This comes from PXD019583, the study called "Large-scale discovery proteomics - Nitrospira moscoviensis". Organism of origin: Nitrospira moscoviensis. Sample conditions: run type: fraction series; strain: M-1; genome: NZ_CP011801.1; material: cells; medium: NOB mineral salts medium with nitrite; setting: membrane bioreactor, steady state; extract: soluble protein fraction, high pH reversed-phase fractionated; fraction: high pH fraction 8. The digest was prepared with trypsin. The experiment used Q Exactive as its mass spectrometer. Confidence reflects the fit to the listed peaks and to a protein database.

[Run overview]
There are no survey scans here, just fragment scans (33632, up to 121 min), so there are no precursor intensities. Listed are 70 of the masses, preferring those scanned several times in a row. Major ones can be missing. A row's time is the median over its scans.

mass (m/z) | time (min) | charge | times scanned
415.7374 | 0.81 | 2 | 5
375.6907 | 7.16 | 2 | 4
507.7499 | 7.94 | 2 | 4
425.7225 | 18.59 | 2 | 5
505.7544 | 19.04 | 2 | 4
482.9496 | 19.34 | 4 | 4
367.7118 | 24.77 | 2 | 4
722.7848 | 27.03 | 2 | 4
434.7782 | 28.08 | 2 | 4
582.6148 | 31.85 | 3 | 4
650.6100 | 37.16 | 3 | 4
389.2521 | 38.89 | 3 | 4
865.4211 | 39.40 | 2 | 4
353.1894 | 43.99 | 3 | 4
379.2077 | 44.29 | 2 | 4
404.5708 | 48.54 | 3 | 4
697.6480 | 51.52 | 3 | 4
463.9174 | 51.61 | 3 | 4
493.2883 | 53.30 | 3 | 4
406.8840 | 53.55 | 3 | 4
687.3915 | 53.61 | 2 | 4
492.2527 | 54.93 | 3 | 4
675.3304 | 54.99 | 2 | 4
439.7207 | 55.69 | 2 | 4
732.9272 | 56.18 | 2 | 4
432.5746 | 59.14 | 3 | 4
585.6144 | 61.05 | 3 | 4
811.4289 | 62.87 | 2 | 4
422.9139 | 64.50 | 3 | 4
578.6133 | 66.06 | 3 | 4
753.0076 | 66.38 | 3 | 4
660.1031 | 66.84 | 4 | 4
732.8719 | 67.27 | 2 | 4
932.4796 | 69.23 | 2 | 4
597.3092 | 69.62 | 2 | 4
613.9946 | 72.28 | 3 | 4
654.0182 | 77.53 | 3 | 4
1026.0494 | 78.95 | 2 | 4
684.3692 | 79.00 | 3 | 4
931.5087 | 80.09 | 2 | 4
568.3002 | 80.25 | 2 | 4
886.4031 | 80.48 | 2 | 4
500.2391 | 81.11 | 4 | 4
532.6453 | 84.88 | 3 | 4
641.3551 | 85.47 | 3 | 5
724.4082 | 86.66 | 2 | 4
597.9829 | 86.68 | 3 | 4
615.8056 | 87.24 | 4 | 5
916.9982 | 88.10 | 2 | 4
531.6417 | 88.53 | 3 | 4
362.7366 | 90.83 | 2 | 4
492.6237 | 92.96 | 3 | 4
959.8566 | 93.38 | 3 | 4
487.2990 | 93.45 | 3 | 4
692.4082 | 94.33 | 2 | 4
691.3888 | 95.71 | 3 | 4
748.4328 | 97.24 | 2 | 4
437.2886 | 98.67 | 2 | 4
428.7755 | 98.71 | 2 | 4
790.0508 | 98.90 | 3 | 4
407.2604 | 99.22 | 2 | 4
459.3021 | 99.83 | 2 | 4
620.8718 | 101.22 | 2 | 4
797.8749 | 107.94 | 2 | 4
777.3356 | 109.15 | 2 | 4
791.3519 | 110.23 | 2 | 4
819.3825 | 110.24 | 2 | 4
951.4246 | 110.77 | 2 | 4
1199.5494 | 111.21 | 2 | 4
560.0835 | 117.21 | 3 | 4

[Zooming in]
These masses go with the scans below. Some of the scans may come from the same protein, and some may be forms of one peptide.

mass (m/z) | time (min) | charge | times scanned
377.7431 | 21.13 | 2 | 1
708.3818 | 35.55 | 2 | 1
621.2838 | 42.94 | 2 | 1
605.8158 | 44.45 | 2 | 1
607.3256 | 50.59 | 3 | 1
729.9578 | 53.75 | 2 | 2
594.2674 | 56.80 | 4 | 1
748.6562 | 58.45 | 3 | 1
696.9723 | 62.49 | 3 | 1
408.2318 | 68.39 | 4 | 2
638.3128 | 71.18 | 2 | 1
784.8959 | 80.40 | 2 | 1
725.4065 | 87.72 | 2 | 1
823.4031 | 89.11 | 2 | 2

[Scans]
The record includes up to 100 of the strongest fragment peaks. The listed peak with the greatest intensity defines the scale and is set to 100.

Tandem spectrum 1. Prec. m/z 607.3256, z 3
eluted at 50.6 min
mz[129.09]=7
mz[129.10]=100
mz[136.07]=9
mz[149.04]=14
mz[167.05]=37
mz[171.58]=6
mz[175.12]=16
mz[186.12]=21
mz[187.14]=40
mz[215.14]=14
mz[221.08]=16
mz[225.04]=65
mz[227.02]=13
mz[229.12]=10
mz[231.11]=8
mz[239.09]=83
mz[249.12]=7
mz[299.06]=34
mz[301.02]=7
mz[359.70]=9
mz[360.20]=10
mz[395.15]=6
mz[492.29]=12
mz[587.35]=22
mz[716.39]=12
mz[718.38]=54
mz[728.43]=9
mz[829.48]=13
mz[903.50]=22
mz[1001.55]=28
Annotated peaks: y1 (175.12) | a2 (249.12) | y6++ (359.70) | y4 (492.29) | y6 (718.38) | y8 (903.50)
ID: EFKVEANVGKPEVAFR (prob. 0.90)

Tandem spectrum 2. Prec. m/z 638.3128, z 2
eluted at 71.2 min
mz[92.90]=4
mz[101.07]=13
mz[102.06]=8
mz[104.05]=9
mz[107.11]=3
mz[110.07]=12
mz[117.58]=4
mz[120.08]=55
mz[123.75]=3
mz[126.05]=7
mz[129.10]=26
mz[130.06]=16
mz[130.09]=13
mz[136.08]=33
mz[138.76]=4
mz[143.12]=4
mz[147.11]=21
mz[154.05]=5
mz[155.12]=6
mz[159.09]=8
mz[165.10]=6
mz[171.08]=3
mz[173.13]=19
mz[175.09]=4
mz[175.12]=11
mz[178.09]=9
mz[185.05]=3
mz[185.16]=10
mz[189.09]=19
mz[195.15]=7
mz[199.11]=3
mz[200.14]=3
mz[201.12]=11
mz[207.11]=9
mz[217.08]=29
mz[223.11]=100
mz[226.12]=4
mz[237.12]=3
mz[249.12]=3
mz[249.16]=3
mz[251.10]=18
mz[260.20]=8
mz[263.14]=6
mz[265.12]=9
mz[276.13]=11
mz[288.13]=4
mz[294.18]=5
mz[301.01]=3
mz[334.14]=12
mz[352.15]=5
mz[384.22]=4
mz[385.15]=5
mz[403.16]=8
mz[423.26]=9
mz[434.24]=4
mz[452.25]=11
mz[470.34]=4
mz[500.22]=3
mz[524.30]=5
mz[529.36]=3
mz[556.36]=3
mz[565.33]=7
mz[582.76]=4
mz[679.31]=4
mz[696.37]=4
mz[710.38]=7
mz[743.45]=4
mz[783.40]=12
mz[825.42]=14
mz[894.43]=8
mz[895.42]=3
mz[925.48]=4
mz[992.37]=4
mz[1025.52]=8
Annotated peaks: y1-H2O (129.10) | y1-NH3 (130.09) | imm. Y (136.08) | y1 (147.11) | imm. W (159.09) | a2 (223.11) | b2 (251.10) | y2 (260.20) | b3-H2O (334.14) | b3 (352.15) | int DWT-H2O (385.15) | int DWT (403.16) | y3 (423.26) | y4 (524.30) | y5 (710.38) | y6 (825.42) | y8 (1025.52)
ID: SYTVDWTYLK (prob. 0.99)

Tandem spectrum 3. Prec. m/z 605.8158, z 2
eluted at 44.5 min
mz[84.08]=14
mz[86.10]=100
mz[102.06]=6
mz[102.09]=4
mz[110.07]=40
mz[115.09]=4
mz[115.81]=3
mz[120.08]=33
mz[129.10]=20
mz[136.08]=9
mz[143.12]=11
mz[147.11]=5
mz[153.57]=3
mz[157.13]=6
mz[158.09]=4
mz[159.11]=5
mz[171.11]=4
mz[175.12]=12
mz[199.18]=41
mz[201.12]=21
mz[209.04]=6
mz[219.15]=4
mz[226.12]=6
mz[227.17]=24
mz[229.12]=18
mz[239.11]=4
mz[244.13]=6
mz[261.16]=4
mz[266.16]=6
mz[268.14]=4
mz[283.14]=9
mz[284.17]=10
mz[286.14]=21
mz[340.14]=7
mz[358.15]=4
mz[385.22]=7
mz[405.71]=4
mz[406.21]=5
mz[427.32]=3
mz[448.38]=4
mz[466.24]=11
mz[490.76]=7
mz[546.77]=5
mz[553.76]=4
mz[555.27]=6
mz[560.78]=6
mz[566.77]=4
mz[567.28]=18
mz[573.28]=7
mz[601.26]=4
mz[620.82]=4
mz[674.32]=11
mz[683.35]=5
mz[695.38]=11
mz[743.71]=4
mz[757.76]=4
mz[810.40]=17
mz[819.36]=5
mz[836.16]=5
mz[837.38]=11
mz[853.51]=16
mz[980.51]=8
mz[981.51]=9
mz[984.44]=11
Annotated peaks: imm. K-NH3 (84.08) | imm. L/I (86.10) | imm. H (110.07) | imm. F (120.08) | y1-H2O (129.10) | imm. Y (136.08) | y1 (147.11) | a2 (199.18) | b2 (227.17) | int TH (239.11) | int LF (261.16) | y2-H2O (266.16) | y2 (284.17) | y3 (385.22) | y5-H2O (555.27) | y5 (573.28) | y6 (674.32) | b6 (695.38) | y7-H2O (819.36) | y7 (837.38) | y8 (984.44)
ID: ILFYTGMTHK (prob. 0.99)

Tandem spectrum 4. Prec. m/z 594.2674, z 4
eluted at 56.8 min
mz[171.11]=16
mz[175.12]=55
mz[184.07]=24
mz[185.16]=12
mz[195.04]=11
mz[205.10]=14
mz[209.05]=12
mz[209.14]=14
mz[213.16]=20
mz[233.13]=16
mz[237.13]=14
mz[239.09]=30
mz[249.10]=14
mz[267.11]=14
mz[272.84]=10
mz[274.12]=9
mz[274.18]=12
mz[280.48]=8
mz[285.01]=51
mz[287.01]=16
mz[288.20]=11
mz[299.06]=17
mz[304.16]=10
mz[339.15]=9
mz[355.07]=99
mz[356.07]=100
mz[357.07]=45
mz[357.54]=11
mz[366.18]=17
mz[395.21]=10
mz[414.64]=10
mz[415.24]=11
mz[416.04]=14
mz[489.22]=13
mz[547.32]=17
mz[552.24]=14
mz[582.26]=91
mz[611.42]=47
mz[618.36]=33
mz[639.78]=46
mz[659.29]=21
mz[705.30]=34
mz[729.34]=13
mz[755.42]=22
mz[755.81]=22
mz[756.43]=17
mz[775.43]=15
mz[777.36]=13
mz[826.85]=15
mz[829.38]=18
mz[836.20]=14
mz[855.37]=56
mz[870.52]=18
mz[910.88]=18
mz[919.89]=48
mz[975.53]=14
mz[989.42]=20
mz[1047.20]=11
Annotated peaks: b2 (171.11) | y1 (175.12) | y2 (304.16) | int EVH (366.18) | y7++ (489.22) | y8++ (582.26) | y9++ (639.78) | y16+++ (659.29) | y10++ (705.30) | y11++ (755.81) | y13++ (826.85) | y6-NH3 (829.38) | y14++ (855.37) | y15-H2O++ (910.88) | y15++ (919.89)
ID: LGEVHEGAATMDWMEQERER (prob. 0.99)

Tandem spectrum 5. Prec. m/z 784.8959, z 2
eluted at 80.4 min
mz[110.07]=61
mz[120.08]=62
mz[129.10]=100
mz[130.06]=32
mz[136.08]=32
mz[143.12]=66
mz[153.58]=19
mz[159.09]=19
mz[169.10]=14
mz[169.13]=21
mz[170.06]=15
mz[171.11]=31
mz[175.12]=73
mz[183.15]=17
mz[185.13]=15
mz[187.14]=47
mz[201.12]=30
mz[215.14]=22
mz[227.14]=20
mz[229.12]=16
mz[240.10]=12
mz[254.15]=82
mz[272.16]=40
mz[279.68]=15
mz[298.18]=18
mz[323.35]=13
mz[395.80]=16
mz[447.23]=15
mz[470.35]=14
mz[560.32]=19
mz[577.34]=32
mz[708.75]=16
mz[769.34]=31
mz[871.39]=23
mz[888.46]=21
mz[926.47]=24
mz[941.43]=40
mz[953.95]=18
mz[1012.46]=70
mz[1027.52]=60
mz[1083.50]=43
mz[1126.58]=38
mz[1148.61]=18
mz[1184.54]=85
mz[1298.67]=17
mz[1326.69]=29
Annotated peaks: imm. F (120.08) | a2 (143.12) | imm. W (159.09) | b2 (171.11) | y1 (175.12) | int IT-CO (187.14) | int IT (215.14) | b3-H2O (254.15) | b3 (272.16) | y5 (769.34) | y7 (941.43) | y8 (1012.46) | y9 (1083.50) | y10 (1184.54)
ID: GITITAAATTC[+57.0215]FWR (prob. 0.99)

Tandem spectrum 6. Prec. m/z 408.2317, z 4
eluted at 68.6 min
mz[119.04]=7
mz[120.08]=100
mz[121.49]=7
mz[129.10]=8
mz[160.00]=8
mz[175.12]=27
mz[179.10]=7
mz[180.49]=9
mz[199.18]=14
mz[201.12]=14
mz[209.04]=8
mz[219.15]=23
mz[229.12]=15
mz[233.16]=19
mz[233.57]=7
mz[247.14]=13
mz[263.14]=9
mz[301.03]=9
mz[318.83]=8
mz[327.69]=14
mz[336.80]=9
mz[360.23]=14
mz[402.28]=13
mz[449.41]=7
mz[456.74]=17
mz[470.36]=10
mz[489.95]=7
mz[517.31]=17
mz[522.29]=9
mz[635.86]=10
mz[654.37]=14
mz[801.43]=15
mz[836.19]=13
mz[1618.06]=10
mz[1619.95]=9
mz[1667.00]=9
Annotated peaks: imm. F (120.08) | y1 (175.12) | int LD-CO (201.12) | a2 (219.15) | int LD (229.12) | b2 (247.14) | y5++ (327.69) | b3 (360.23) | y3 (402.28) | y7-NH3++ (456.74) | y4 (517.31) | y10++ (635.86) | y5 (654.37) | y6 (801.43)
ID: VFLLDLQFHDVKR (prob. 0.99)

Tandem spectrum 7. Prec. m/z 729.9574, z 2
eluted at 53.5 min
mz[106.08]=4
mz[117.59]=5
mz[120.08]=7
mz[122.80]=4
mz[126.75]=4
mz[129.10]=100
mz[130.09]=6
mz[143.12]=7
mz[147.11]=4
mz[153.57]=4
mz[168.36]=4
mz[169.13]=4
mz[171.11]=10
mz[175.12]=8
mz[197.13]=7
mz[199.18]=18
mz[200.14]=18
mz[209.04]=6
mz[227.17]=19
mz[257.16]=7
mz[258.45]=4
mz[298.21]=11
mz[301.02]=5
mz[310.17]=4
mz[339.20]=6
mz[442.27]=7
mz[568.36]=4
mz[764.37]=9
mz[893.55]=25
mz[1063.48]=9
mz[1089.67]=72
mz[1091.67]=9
Annotated peaks: a2 (143.12) | b2 (171.11) | y1 (175.12) | int GAK (257.16) | int PIQ (339.20) | y4 (442.27) | y8 (893.55) | y10 (1089.67)
ID: LGAKPVPIQIPIGR (prob. 0.90)

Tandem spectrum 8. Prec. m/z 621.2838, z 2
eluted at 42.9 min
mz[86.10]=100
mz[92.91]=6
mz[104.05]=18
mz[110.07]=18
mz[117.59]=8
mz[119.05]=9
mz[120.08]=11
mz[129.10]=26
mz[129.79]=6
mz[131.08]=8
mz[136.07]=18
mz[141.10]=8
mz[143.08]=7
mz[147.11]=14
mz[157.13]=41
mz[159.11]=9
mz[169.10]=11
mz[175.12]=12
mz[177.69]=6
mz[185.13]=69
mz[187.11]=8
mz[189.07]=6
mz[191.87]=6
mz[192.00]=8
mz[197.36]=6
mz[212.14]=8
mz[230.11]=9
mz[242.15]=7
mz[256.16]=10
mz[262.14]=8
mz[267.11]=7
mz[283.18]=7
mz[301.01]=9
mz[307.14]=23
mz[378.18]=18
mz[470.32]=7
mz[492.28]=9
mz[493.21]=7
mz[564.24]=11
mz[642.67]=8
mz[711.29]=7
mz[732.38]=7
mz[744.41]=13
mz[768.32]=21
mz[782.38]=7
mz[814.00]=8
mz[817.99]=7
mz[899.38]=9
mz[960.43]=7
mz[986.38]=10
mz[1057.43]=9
Annotated peaks: imm. L/I (86.10) | imm. M (104.05) | imm. F (120.08) | y1-H2O (129.10) | int AA (143.08) | y1 (147.11) | a2 (157.13) | b2 (185.13) | int MG (189.07) | int AAS (230.11) | b3 (256.16) | y2 (307.14) | y3 (378.18) | y4 (493.21) | y5 (564.24) | y7 (768.32) | y8 (899.38) | y10 (1057.43)
ID: IAASMGFADAC[+57.0215]K (prob. 0.99)

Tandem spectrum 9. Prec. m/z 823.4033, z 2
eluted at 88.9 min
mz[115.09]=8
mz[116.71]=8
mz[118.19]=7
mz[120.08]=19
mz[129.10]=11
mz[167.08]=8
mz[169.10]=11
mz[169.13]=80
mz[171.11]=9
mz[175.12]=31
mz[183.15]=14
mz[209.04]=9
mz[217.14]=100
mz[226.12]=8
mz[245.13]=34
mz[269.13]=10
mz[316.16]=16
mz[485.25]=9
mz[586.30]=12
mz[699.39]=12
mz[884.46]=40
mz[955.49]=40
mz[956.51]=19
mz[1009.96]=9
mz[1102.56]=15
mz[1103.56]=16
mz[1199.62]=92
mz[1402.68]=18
Annotated peaks: imm. F (120.08) | y1 (175.12) | a2 (217.14) | b2 (245.13) | int PFA (316.16) | y3 (485.25) | y4 (586.30) | y5 (699.39) | y7 (884.46) | y8 (955.49) | y9 (1102.56) | y9 M+1 (1103.56) | y10 (1199.62)
ID: IMSDPFAGQLTYFR (prob. 0.99)

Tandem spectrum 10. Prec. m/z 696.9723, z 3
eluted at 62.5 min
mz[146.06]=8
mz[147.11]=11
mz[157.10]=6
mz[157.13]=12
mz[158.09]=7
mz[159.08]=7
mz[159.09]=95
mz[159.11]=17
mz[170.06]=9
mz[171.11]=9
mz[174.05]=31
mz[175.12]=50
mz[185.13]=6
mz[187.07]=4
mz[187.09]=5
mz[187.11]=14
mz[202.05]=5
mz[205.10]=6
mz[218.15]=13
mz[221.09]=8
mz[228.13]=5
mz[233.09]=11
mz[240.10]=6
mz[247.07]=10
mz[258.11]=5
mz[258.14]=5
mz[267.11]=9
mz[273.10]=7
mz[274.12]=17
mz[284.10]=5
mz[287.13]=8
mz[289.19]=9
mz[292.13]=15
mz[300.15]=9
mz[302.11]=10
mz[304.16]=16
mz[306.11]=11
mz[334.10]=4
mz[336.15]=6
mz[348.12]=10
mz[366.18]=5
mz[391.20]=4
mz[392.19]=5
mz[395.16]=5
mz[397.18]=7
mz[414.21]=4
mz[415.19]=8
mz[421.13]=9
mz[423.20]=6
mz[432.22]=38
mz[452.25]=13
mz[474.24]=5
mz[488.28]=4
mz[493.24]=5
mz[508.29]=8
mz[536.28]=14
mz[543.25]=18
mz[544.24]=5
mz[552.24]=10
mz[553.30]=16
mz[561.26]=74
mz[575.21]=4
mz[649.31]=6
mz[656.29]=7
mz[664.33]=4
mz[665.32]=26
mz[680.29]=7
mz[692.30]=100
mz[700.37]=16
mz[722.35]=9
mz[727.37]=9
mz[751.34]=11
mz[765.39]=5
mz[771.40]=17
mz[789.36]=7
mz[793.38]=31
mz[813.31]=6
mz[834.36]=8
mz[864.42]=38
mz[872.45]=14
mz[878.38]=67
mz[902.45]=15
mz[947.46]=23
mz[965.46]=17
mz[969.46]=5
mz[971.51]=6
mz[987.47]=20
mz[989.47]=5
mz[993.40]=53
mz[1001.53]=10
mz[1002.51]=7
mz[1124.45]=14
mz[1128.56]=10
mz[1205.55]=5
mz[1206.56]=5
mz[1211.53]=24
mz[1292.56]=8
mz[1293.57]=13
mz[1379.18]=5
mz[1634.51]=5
Compared with scan 4, the neutral mass is about 285.15 Da lighter. Recurring here: scan 4's b2, y1 and y2.
Annotated peaks: y1-NH3 (158.09) | int GE-CO (159.08) | imm. W (159.09) | b2 (171.11) | y1 (175.12) | int GE (187.07) | int TM-CO (205.10) | int TM (233.09) | int EQ-H2O (240.10) | int MD (247.07) | int EQ (258.11) | int HE (267.11) | int DW-CO (274.12) | y2-NH3 (287.13) | b3 (300.15) | int DW (302.11) | y2 (304.16) | int TMD (348.12) | int EVH (366.18) | int HEGA (395.16) | y3-H2O (414.21) | y3-NH3 (415.19) | int GEVH (423.20) | y3 (432.22) | a5 (508.29) | b5 (536.28) | y4-H2O (543.25) | y4-NH3 (544.24) | y4 (561.26) | b6 (665.32) | y5 (692.30) | b7 (722.35) | a8 (765.39) | b8 (793.38) | b9 (864.42) | y6 (878.38) | b10-H2O (947.46) | b10 (965.46) | y7 (993.40) | y8 (1124.45) | b12 (1211.53)
ID: LGEVHEGAATMDWMEQER (prob. 0.99)

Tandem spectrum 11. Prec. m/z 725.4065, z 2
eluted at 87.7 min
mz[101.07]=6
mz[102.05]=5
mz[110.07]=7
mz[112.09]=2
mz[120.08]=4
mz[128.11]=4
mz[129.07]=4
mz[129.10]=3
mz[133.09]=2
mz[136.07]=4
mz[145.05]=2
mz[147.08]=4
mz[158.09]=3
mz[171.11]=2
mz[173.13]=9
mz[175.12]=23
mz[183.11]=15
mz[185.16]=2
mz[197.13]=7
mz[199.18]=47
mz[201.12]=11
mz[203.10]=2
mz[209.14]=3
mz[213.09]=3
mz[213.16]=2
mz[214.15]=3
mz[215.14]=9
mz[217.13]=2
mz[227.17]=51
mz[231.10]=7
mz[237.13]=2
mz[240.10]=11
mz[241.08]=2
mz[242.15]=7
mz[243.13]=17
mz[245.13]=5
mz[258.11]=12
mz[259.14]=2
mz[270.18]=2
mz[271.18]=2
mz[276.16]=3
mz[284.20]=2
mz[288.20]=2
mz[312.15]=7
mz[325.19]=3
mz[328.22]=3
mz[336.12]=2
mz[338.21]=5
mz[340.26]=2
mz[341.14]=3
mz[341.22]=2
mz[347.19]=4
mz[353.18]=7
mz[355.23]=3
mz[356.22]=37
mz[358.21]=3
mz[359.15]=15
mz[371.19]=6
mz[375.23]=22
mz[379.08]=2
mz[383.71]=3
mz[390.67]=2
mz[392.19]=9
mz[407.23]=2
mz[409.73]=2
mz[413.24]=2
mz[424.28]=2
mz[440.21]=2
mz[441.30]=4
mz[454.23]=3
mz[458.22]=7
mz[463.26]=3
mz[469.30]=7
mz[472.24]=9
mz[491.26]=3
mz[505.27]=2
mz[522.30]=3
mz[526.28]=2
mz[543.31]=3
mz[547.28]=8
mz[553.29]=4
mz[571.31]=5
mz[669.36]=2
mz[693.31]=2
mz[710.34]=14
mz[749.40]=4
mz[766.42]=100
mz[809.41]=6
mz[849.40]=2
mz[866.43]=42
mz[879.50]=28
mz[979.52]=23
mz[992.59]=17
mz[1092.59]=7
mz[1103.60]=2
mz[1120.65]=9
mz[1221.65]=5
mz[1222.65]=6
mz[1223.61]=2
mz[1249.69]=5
Annotated peaks: imm. Q (101.07) | imm. E (102.05) | imm. R-NH3 (112.09) | imm. F (120.08) | y1-NH3 (158.09) | a2 (173.13) | y1 (175.12) | b2-H2O (183.11) | b2 (201.12) | y2-NH3 (259.14) | y2 (276.16) | b3-H2O (312.15) | int TEQ-H2O (341.14) | int EQL-H2O (353.18) | int QLI (355.23) | y3-NH3 (358.21) | int TEQ (359.15) | int EQL (371.19) | y3 (375.23) | y6++ (383.71) | int PFF (392.19) | b4-H2O (440.21) | b4 (458.22) | int TEQL (472.24) | int PFFV (491.26) | y4-NH3 (505.27) | y4 (522.30) | a5 (543.31) | b5-H2O (553.29) | b5 (571.31) | y6-NH3 (749.40) | y6 (766.42) | y7 (879.50) | y8 (992.59) | y9 (1120.65) | y10 (1249.69)
ID: VTEQLIPFFVTR (prob. 0.99)
Further peaks fit a co-eluting peptide: LLEIIGVYGDSLR/2 at m/z 724.41, with b2 (227.17) | y2 (288.20) | b3 (356.22) | b4 (469.30) | y5 (547.28) | y6 (710.34) | y7 (809.41) | y8 (866.43) | y9 (979.52) | y10 (1092.59)

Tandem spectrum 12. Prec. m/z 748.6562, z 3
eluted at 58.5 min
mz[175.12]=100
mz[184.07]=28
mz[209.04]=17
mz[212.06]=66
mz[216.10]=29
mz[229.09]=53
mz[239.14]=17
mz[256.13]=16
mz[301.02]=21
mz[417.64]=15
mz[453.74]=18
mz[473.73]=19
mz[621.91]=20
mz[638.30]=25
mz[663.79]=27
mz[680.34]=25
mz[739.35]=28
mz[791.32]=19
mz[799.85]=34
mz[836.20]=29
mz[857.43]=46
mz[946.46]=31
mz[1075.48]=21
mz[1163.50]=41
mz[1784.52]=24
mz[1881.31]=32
Annotated peaks: y1 (175.12) | b2-NH3 (212.06) | int NT (216.10) | b2 (229.09) | y7++ (473.73) | y10++ (663.79) | y5 (680.34) | y13-NH3++ (791.32) | y13++ (799.85) | y7 (946.46) | y9 (1163.50)
ID: NNTDSLGNTYGC[+57.0215]HENFLMR picked at isotope +1 (prob. 0.90)

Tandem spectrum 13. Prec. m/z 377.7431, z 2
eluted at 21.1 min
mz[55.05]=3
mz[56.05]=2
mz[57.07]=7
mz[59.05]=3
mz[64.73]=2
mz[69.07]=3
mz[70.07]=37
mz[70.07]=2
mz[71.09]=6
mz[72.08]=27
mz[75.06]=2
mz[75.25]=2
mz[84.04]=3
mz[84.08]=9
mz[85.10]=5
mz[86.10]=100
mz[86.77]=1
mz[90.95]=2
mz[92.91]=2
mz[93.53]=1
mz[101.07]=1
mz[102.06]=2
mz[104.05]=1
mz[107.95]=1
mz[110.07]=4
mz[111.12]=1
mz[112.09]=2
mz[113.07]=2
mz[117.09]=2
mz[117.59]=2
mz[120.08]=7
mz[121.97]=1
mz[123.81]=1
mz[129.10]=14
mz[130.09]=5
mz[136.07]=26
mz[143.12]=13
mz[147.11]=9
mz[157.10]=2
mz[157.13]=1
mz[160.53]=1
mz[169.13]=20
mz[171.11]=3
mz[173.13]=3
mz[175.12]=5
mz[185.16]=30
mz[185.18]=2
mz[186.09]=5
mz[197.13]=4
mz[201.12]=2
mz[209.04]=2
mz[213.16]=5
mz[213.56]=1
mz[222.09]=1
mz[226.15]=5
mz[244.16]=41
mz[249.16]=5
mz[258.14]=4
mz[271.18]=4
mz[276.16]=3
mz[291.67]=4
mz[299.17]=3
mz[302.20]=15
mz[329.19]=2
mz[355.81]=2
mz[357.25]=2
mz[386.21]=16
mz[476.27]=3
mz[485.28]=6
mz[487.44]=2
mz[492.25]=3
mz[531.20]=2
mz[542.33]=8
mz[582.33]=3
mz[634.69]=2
Annotated peaks: imm. P (70.07) | imm. V (72.08) | imm. K-NH3 (84.08) | imm. L/I (86.10) | y1-H2O (129.10) | y1-NH3 (130.09) | y1 (147.11) | int VG (157.10) | a2 (185.16) | int GGA (186.09) | b2 (213.16) | y2-H2O (226.15) | y2 (244.16) | int GGAI (299.17) | y3 (357.25) | y6 (542.33)
ID: IVGGAIPK (prob. 0.95)
Further peaks fit a co-eluting peptide: GIPVGPGR/2 at m/z 376.72, with b2 (171.11) | y1 (175.12) | y3 (329.19) | y4 (386.21) | y5 (485.28) | y6 (582.33)

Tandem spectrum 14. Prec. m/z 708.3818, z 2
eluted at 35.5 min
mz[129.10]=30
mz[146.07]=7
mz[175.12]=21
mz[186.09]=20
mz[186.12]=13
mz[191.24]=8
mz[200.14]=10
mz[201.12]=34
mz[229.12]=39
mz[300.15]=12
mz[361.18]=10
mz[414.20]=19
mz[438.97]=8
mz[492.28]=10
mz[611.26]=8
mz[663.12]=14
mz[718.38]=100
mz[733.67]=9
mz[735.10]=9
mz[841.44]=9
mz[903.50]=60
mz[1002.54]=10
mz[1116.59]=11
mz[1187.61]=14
Compared with scan 1, the neutral mass is about 404.21 Da lighter. Shared peaks include scan 1's y1, y6 and y8.
Annotated peaks: y1 (175.12) | int AN (186.09) | int GK (186.12) | a2 (201.12) | b2 (229.12) | b3 (300.15) | b4 (414.20) | y6 (718.38) | y8 (903.50)
ID: VEANVGKPEVAFR (prob. 0.99)

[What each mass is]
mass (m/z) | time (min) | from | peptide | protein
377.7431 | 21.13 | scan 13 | IVGGAIPK | fusA
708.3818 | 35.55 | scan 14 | VEANVGKPEVAFR | fusA
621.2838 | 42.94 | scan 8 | IAASMGFADAC[+57.0215]K | fusA
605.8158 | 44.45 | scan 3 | ILFYTGMTHK | fusA
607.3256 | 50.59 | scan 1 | EFKVEANVGKPEVAFR | fusA
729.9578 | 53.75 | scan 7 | LGAKPVPIQIPIGR | fusA
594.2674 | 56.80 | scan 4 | LGEVHEGAATMDWMEQERER | fusA
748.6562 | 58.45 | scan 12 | NNTDSLGNTYGC[+57.0215]HENFLMR picked at isotope +1 | pafA
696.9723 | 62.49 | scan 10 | LGEVHEGAATMDWMEQER | fusA
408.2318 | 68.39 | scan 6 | VFLLDLQFHDVKR | pafA
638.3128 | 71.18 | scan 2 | SYTVDWTYLK | pafA
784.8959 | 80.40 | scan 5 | GITITAAATTC[+57.0215]FWR | fusA
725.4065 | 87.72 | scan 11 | VTEQLIPFFVTR | pafA
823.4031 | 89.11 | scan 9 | IMSDPFAGQLTYFR | fusA

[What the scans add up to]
- Scans 1, 3, 4, 5, 7, 8, 9, 10, 13 and 14: 10 peptides of Elongation factor G (fusA, A0A0K2G9I2). These scans cover residues 30-73, 155-168, 316-329, 468-483, 528-535 and 583-594 of its 693 residues.
- Scans 2, 6, 11 and 12: 4 peptides of Pup--protein ligase (pafA, A0A0K2GG80). These scans cover residues 111-129, 137-148, 349-361 and 413-422 of its 458 residues.